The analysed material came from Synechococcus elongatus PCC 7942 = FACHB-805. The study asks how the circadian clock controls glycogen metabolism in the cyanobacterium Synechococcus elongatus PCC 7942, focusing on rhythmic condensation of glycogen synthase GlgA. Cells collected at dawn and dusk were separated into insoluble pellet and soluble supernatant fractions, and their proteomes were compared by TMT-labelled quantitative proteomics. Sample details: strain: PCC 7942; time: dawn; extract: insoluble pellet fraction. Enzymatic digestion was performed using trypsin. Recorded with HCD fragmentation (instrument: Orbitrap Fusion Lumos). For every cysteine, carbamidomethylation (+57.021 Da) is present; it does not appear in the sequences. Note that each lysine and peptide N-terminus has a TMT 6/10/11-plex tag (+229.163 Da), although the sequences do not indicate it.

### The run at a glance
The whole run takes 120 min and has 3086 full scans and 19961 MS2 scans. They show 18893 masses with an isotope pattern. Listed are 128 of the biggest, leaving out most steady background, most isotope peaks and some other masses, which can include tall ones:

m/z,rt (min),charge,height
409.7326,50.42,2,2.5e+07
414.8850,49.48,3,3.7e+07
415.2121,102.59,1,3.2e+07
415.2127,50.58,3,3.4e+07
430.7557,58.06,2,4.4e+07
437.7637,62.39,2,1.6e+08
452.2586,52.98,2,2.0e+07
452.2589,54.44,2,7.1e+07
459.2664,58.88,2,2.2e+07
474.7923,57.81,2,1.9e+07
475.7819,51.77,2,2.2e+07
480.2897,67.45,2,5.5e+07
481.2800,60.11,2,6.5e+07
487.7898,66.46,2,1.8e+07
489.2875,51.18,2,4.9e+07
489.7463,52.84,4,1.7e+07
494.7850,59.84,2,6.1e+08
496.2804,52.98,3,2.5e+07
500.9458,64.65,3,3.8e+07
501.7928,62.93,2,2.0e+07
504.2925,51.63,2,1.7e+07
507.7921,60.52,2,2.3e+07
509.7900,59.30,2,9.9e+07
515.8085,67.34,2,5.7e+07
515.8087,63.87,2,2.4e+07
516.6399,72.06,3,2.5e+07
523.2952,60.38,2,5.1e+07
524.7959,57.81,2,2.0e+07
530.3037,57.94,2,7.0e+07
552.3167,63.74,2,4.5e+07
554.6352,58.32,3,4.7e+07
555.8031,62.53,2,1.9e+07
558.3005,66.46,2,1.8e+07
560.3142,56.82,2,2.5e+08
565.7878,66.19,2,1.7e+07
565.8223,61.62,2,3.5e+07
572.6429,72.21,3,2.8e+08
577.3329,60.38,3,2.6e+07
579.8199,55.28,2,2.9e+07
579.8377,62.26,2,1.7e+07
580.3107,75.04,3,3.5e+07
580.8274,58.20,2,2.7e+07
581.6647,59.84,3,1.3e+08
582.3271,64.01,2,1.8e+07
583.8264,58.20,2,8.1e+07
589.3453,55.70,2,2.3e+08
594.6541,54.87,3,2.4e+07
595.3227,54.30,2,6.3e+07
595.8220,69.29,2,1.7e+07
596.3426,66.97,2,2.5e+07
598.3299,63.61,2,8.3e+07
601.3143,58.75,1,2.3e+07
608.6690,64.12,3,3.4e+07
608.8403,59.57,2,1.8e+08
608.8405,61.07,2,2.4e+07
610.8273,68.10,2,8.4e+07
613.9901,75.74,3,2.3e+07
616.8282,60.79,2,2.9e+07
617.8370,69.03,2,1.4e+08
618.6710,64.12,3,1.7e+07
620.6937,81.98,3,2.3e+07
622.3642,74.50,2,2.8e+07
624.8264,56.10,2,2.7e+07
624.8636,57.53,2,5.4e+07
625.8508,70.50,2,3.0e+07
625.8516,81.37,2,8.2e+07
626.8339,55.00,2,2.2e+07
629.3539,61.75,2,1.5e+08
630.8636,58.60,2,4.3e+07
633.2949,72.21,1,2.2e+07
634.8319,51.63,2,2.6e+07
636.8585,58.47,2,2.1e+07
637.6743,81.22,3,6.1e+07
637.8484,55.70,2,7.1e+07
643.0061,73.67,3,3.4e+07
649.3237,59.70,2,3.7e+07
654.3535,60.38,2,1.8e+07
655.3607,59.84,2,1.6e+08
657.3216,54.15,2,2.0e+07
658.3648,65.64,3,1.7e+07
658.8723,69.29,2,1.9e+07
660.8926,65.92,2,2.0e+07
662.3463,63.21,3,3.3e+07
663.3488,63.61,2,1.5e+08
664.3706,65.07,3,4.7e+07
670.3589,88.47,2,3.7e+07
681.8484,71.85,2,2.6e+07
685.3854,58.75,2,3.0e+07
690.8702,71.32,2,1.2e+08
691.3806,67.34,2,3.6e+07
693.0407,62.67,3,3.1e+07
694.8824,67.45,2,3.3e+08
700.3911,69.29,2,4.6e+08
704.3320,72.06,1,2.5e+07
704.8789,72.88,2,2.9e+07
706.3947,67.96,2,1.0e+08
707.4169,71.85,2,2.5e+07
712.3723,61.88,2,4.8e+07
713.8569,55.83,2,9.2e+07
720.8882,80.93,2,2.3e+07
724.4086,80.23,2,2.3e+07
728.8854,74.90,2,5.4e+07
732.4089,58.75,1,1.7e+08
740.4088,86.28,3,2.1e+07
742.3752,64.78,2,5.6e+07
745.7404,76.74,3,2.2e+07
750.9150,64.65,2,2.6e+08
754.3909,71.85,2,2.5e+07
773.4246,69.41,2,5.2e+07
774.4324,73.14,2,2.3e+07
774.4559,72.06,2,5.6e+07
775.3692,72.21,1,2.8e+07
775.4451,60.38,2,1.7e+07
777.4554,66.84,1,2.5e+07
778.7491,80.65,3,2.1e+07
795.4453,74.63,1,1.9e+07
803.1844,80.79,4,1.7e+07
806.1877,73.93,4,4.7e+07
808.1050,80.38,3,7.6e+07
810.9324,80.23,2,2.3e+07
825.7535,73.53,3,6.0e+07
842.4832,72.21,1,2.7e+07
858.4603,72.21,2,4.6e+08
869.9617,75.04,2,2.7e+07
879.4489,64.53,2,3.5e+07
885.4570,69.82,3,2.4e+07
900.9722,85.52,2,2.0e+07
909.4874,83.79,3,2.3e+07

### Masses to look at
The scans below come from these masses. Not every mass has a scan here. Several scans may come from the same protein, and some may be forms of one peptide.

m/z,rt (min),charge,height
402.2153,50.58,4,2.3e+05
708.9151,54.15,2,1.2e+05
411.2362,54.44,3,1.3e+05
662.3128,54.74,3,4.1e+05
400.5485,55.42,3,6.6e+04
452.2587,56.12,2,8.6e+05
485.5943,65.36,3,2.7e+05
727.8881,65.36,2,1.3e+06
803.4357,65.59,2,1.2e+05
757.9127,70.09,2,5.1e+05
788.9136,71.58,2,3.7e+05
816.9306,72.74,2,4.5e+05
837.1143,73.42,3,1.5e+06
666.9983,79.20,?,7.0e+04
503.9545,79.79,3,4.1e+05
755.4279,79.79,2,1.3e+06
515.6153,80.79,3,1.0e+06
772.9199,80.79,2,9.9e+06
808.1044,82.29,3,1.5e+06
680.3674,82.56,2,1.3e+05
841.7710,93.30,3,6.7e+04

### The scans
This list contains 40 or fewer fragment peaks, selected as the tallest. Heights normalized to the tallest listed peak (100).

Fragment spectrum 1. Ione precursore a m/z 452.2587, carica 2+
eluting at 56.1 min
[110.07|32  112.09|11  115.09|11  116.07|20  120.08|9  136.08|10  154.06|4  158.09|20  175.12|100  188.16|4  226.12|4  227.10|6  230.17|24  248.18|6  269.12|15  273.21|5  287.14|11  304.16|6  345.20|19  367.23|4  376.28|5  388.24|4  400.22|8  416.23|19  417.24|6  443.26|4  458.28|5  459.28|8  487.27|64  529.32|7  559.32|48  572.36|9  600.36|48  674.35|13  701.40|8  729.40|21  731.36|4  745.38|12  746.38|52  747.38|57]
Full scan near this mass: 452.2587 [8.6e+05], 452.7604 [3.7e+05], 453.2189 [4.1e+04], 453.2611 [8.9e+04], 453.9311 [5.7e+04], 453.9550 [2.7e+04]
Interpreted peaks: no ion series assigned
Ranked matches: unassigned

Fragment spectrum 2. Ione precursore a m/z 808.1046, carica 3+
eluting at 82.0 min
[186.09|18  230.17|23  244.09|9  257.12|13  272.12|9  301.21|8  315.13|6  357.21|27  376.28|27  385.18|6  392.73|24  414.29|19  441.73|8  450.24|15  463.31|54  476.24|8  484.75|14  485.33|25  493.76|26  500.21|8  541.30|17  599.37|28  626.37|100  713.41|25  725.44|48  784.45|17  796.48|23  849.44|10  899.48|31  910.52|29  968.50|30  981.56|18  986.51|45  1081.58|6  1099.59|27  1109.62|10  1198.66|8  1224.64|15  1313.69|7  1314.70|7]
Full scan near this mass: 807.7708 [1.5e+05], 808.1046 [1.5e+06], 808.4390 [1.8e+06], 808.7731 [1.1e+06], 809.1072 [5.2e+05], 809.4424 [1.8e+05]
Interpreted peaks: no ion series assigned
Ranked matches: unknown

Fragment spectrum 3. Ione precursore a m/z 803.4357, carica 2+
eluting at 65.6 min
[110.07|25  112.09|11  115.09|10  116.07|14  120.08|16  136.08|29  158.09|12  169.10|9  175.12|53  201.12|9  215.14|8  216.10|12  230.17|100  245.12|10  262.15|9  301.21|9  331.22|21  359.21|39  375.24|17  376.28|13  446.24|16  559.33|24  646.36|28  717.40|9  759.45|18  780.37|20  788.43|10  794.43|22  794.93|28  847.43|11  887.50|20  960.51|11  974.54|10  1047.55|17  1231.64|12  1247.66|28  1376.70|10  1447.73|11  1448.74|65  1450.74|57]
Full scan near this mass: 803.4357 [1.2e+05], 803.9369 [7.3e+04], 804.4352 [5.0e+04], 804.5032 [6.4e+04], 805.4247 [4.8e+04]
Interpreted peaks:
mz,ion
175.12,y1
262.15,y2
375.24,y3
847.43,y7
960.51,y8
1047.55,y9
1247.66,y11
359.21,b1
446.24,b2
559.33,b3
646.36,b4
759.45,b5
887.50,b6
974.54,b7
1231.64,b9
158.09,y1-NH3
245.12,y2-NH3
331.22,a1
794.43,p-H2O^2
794.93,p-NH3^2
201.12,int(SL)
216.10,int(QS)
112.09,immonium R-NH3
230.17,tag ion
Ranked matches:
1. ESLSIQSQELSR (0.99)

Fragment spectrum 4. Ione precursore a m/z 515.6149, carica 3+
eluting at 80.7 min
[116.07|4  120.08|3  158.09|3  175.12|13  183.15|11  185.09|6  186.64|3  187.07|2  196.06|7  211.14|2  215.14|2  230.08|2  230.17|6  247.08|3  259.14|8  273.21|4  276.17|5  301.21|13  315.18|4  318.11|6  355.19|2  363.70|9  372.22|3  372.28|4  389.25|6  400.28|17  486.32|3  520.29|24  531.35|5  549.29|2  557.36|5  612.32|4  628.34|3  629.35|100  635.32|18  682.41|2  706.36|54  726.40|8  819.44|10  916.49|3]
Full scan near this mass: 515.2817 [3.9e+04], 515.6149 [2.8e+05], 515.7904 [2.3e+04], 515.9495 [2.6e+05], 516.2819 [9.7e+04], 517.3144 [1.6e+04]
Interpreted peaks:
mz,ion
175.12,y1
276.17,y2
389.25,y3
520.29,y4
635.32,y5
706.36,y6
819.44,y7
916.49,y8
301.21,b1
400.28,b2
629.35,b4
726.40,b5
158.09,y1-NH3
259.14,y2-NH3
372.22,y3-NH3
612.32,b4-NH3
273.21,a1
372.28,a2
486.32,a3
183.15,int(PI-CO)
187.07,int(AD)
211.14,int(PI)
215.14,int(LT)
230.08,int(ND)
247.08,int(DM)
318.11,int(ADM)
230.17,tag ion
Ranked matches:
1. AVNDPIADMLTR (0.99)

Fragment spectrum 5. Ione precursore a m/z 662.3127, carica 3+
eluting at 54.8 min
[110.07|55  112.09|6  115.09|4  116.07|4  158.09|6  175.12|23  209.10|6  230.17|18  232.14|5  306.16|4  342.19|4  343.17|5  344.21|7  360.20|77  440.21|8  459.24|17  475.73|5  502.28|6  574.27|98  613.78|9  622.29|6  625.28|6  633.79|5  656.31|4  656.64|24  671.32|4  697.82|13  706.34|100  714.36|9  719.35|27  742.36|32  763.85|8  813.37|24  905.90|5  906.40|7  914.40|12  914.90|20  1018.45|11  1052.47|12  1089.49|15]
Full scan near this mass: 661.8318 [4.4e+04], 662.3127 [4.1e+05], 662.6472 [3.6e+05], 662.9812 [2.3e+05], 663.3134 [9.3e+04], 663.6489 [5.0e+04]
Interpreted peaks:
mz,ion
175.12,y1
232.14,y2
360.20,y3
622.29,y5
719.35,y6
706.34,y12^2
763.85,y13^2
344.21,b1
459.24,b2
574.27,b3
671.32,b4
742.36,b5
440.21,b6^2
475.73,b7^2
633.79,b9^2
813.37,b12^2
158.09,y1-NH3
342.19,y3-H2O
343.17,y3-NH3
1018.45,y8-NH3
1089.49,y9-NH3
613.78,y10-NH3^2
697.82,y12-NH3^2
625.28,b9-NH3^2
714.36,a5
656.31,p-H2O^3
656.64,p-NH3^3
209.10,int(AH)
306.16,int(PAH)
110.07,immonium H
112.09,immonium R-NH3
230.17,tag ion
Ranked matches:
1. NDDPAHACRPFDQGR (0.99)

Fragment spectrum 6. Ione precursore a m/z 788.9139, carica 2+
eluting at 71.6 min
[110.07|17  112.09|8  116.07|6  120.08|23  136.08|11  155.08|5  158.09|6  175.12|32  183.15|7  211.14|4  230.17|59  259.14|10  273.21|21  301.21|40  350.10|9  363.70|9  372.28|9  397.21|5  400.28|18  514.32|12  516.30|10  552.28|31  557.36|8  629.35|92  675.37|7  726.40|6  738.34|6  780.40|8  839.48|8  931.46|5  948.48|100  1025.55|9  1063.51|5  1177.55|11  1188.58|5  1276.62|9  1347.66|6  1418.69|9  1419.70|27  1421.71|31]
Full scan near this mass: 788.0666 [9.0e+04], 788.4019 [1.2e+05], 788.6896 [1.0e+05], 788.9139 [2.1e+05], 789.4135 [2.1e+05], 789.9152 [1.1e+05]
Against scan 4, the neutral mass is about 31.99 Da heavier. Recurring here: that scan's b1, b2, b4, b5 and y1. Shifted by that mass: that scan's y4 to 552.28, y6 to 738.34, y8 to 948.48.
Interpreted peaks:
mz,ion
175.12,y1
552.28,y4
738.34,y6
948.48,y8
1063.51,y9
1177.55,y10
1276.62,y11
301.21,b1
400.28,b2
514.32,b3
629.35,b4
726.40,b5
839.48,b6
1025.55,b8
1188.58,b9
158.09,y1-NH3
259.14,y2-NH3
931.46,y8-NH3
273.21,a1
372.28,a2
780.40,p-NH3^2
183.15,int(PI-CO)
211.14,int(PI)
350.10,int(ADM[Dioxidation])
397.21,int(DPIA)
112.09,immonium R-NH3
230.17,tag ion
Ranked matches:
1. AVNDPIADM[Dioxidation]LTR (0.90)

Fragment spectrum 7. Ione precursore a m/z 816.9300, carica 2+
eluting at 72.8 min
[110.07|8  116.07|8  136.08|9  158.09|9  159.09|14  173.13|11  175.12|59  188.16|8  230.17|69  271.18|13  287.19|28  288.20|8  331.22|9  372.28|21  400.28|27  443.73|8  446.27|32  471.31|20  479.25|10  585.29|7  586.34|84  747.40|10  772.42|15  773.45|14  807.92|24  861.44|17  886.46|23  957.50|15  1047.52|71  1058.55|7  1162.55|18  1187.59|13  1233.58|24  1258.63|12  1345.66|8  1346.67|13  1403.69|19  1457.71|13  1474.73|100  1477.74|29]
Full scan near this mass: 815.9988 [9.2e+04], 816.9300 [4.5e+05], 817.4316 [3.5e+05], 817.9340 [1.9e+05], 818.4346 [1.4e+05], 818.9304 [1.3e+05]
Interpreted peaks:
mz,ion
175.12,y1
288.20,y2
446.27,y4
747.40,y7
861.44,y8
1047.52,y9
1162.55,y10
1233.58,y11
1346.67,y12
287.19,b1
400.28,b2
471.31,b3
586.34,b4
772.42,b5
886.46,b6
957.50,b7
1058.55,b8
1187.59,b9
1258.63,b10
1345.66,b11
158.09,y1-NH3
271.18,y2-NH3
372.28,a2
807.92,p-H2O^2
159.09,immonium W
230.17,tag ion
Ranked matches:
1. GLADWNATEASIR (0.99)

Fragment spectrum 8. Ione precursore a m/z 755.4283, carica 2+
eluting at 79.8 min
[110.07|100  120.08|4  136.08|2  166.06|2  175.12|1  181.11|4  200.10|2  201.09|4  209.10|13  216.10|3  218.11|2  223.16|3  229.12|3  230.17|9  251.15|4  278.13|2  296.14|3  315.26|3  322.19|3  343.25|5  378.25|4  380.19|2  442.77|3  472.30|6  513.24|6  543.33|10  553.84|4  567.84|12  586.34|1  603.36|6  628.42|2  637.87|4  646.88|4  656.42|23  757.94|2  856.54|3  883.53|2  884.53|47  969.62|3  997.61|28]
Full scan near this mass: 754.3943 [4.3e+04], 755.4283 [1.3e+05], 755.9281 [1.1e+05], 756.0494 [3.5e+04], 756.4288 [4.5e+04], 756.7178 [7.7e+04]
Interpreted peaks:
mz,ion
218.11,y2
513.24,y5
343.25,b1
472.30,b2
543.33,b3
656.42,b4
884.53,b6
997.61,b7
567.84,b8^2
603.36,b9^2
646.88,b10^2
200.10,y2-H2O
201.09,y2-NH3
637.87,b10-H2O^2
315.26,a1
628.42,a4
856.54,a6
969.62,a7
181.11,int(HA-CO)
209.10,int(HA)
216.10,int(SQ)
223.16,int(LH-CO)
229.12,int(VE)
251.15,int(LH)
278.13,int(HAS-H2O)
296.14,int(HAS)
322.19,int(LHA)
380.19,int(ELH)
110.07,immonium H
230.17,tag ion
Ranked matches:
1. LEALVELHASQA (0.99)

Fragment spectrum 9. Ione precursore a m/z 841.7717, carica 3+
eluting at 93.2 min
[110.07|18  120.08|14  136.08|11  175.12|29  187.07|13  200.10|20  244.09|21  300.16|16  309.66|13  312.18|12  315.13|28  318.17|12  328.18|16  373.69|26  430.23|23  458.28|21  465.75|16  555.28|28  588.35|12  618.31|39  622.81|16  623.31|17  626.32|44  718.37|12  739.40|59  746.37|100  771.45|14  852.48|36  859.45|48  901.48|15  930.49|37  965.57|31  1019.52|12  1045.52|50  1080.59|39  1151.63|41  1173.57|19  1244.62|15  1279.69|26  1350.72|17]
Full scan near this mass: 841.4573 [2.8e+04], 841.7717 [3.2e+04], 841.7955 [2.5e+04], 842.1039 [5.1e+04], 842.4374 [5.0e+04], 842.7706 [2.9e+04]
Interpreted peaks:
mz,ion
175.12,y1
312.18,y2
555.28,y4
626.32,y5
739.40,y6
852.48,y7
965.57,y8
1080.59,y9
1151.63,y10
1279.69,y11
1350.72,y12
458.28,b2
618.31,b3
746.37,b4
859.45,b5
930.49,b6
1045.52,b7
1173.57,b8
1244.62,b9
718.37,a4
187.07,int(AD)
200.10,int(QA)
244.09,int(DQ)
300.16,int(LAD)
315.13,int(ADQ)
110.07,immonium H
Ranked matches:
1. DLCQLADQAQADLILAGWHR (0.99)

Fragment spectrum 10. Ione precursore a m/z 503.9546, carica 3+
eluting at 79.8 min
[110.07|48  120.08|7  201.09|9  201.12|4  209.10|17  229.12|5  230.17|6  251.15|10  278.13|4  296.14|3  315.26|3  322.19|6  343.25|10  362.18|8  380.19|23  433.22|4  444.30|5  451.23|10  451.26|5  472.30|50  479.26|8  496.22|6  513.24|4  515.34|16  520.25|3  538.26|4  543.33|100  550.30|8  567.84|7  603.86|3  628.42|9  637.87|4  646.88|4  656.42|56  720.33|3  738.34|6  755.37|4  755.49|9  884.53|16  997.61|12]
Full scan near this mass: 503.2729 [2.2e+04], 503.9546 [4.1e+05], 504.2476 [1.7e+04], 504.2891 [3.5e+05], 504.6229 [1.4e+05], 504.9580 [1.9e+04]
Same neutral mass as scan 8, in a different charge state and at about the same time. Recurring here: that scan's b2, b3, b4, b6, b7, b8^2, b10^2 and y5.
Interpreted peaks:
mz,ion
513.24,y5
755.37,y7
343.25,b1
472.30,b2
543.33,b3
656.42,b4
755.49,b5
884.53,b6
997.61,b7
567.84,b8^2
646.88,b10^2
201.09,y2-NH3
496.22,y5-NH3
738.34,y7-NH3
637.87,b10-H2O^2
315.26,a1
444.30,a2
515.34,a3
628.42,a4
201.12,int(VE-CO)
209.10,int(HA)
229.12,int(VE)
251.15,int(LH)
278.13,int(HAS-H2O)
296.14,int(HAS)
322.19,int(LHA)
362.18,int(ELH-H2O)
380.19,int(ELH)
451.23,int(ELHA)
479.26,int(VELH)
110.07,immonium H
230.17,tag ion
Ranked matches:
1. LEALVELHASQA (0.99)

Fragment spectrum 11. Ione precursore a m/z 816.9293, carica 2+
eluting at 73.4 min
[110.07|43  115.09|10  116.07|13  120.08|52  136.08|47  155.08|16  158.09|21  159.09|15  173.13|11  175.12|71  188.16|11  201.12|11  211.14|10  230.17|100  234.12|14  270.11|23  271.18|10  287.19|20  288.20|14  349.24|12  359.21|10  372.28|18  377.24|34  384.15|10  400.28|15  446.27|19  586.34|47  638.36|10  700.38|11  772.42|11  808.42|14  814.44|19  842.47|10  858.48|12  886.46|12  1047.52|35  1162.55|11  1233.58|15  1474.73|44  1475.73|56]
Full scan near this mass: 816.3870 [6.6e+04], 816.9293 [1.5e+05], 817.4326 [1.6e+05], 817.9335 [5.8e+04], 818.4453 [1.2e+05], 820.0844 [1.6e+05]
Same precursor as scan 7. Recurring here: scan 7's b5, b6, y1, y2, y4, y9, y10 and y11.
Interpreted peaks:
mz,ion
175.12,y1
288.20,y2
446.27,y4
1047.52,y9
1162.55,y10
1233.58,y11
287.19,b1
400.28,b2
586.34,b4
772.42,b5
886.46,b6
158.09,y1-NH3
271.18,y2-NH3
372.28,a2
858.48,a6
808.42,p-NH3^2
159.09,immonium W
230.17,tag ion
Ranked matches:
1. GLADWNATEASIR (0.99)

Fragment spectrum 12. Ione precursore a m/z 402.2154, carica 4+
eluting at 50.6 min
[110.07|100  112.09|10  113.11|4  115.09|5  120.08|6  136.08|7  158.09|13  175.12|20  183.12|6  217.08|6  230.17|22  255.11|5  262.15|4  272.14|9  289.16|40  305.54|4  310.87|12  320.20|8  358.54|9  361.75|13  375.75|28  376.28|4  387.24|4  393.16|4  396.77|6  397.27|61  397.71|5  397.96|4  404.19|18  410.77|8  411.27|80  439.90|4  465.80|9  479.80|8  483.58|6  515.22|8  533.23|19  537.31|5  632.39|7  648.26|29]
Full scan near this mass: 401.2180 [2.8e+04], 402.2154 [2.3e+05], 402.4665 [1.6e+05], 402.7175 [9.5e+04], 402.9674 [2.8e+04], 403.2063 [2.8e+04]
Interpreted peaks:
mz,ion
175.12,y1
289.16,y2
404.19,y3
533.23,y4
648.26,y5
393.16,y6^2
375.75,b2^2
411.27,b3^2
479.80,b4^2
320.20,b4^3
537.31,b5^2
358.54,b5^3
439.90,b7^3
158.09,y1-NH3
272.14,y2-NH3
515.22,y4-H2O
397.71,p-H2O^4
110.07,immonium H
112.09,immonium R-NH3
136.08,immonium Y
230.17,tag ion
397.96,p-H2O^4 iso1
Ranked matches:
1. YKAHDEDNR (0.99)

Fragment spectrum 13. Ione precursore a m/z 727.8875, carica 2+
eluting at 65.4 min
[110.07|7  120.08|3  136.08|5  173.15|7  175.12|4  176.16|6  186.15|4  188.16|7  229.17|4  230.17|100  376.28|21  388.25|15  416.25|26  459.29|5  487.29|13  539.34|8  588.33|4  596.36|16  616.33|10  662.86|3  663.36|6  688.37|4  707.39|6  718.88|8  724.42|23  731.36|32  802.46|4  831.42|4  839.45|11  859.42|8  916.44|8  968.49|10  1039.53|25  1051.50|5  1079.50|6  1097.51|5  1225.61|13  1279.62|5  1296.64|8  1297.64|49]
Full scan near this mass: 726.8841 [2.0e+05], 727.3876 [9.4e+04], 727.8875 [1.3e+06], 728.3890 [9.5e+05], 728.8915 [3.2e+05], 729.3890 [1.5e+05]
Interpreted peaks:
mz,ion
376.28,y1
539.34,y2
596.36,y3
724.42,y4
839.45,y5
968.49,y6
1039.53,y7
416.25,b1
487.29,b2
616.33,b3
731.36,b4
859.42,b5
916.44,b6
1079.50,b7
707.39,y4-NH3
388.25,a1
459.29,a2
588.33,a3
831.42,a5
1051.50,a7
718.88,p-H2O^2
136.08,immonium Y
230.17,tag ion
Ranked matches:
1. WAEDQGYK (0.99)

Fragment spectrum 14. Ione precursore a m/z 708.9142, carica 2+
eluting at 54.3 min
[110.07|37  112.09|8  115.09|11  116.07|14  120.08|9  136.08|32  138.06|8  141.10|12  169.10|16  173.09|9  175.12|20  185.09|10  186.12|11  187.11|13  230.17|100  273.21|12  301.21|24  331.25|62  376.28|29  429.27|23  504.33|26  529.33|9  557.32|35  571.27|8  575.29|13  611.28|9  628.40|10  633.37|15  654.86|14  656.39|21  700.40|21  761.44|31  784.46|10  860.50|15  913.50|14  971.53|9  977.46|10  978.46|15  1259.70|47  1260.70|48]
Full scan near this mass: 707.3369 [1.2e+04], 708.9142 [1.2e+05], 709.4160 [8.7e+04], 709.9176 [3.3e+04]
Interpreted peaks:
mz,ion
376.28,y1
504.33,y3
633.37,y4
761.44,y5
860.50,y6
301.21,b1
429.27,b2
557.32,b3
656.39,b4
784.46,b5
913.50,b6
971.53,y7-NH3
273.21,a1
529.33,a3
628.40,a4
700.40,p-NH3^2
230.17,tag ion
Ranked matches:
1. AQQVQEGAK (0.99)

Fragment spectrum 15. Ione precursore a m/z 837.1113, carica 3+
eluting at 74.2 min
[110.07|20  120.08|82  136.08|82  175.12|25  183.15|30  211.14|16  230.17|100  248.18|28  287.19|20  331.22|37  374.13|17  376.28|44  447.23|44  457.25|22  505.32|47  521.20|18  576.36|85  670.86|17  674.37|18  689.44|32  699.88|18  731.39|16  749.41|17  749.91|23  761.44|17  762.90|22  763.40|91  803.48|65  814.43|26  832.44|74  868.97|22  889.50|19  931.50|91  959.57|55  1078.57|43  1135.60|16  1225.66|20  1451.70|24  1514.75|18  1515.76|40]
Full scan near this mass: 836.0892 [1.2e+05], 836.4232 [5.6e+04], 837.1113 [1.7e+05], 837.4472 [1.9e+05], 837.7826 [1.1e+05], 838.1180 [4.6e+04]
Interpreted peaks:
mz,ion
376.28,y1
505.32,y2
576.36,y3
689.44,y4
803.48,y5
959.57,y7
674.37,b4
731.39,b5
832.44,b6
931.50,b7
1078.57,b8
1135.60,b9
1451.70,b13
814.43,b6-H2O
120.08,immonium F
230.17,tag ion
Ranked matches:
1. NQTTGTVFGGGSDVGVNLAEK (0.99)

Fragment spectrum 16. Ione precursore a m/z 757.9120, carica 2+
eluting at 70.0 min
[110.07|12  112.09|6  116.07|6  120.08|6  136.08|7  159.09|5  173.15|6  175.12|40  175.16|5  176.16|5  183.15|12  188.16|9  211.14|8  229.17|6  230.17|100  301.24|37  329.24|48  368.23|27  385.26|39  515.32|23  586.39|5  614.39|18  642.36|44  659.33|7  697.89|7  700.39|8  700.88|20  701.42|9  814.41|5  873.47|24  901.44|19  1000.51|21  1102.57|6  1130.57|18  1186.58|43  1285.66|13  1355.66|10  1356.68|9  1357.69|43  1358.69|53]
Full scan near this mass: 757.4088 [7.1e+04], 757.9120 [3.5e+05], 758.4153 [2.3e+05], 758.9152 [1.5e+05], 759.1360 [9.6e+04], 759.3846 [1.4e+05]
Interpreted peaks:
mz,ion
175.12,y1
385.26,y3
642.36,y5
814.41,y7
901.44,y8
1000.51,y9
1186.58,y10
329.24,b1
515.32,b2
614.39,b3
701.42,b4
873.47,b6
1130.57,b8
368.23,y3-NH3
301.24,a1
586.39,a3
1102.57,a8
183.15,int(PL-CO)
211.14,int(PL)
112.09,immonium R-NH3
159.09,immonium W
230.17,tag ion
Ranked matches:
1. VWVSGN[Deamidated]QEPLR (0.99)

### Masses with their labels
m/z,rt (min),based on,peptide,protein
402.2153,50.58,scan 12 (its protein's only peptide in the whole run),YKAHDEDNR,rpsQ (rests on one peptide)
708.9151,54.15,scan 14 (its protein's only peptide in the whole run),AQQVQEGAK,Synpcc7942_0464 (rests on one peptide)
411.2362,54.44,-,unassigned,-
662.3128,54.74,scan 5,NDDPAHACRPFDQGR,3-oxoacyl-[acyl-carrier-protein] synthase 2 (Q31QV0)
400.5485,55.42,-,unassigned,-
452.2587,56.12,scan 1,unassigned,-
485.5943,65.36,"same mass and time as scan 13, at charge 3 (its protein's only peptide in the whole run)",WAEDQGYK,prfB (rests on one peptide)
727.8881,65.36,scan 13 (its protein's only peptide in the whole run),WAEDQGYK,prfB (rests on one peptide)
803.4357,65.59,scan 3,ESLSIQSQELSR,Uncharacterized protein (Q31P50)
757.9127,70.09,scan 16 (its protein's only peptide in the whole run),VWVSGN[Deamidated]QEPLR,Synpcc7942_0464 (rests on one peptide)
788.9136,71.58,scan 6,AVNDPIADM[Dioxidation]LTR,rpsH
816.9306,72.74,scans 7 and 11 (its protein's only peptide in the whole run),GLADWNATEASIR,Phospholipid/glycerol acyltransferase (Q31NP4) (rests on one peptide)
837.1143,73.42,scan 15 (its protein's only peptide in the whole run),NQTTGTVFGGGSDVGVNLAEK,Phosphate-binding protein (Q31KE5) (rests on one peptide)
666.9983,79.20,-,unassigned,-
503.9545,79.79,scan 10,LEALVELHASQA,"HAD-superfamily hydrolase subfamily IA, variant 3 (Q31M04)"
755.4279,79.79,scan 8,LEALVELHASQA,"HAD-superfamily hydrolase subfamily IA, variant 3 (Q31M04)"
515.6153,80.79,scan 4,AVNDPIADMLTR,rpsH
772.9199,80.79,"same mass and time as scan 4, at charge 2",AVNDPIADMLTR,rpsH
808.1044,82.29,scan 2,unassigned,-
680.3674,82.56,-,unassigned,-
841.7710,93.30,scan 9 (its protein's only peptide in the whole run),DLCQLADQAQADLILAGWHR,NaH1 (rests on one peptide)

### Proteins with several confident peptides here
- Scans 14 and 16: 2 peptides of Nucleoid-associated protein Synpcc7942_0464 (Synpcc7942_0464, Q8GMT0). These scans cover residues 23-31 and 53-63 of its 113 residues.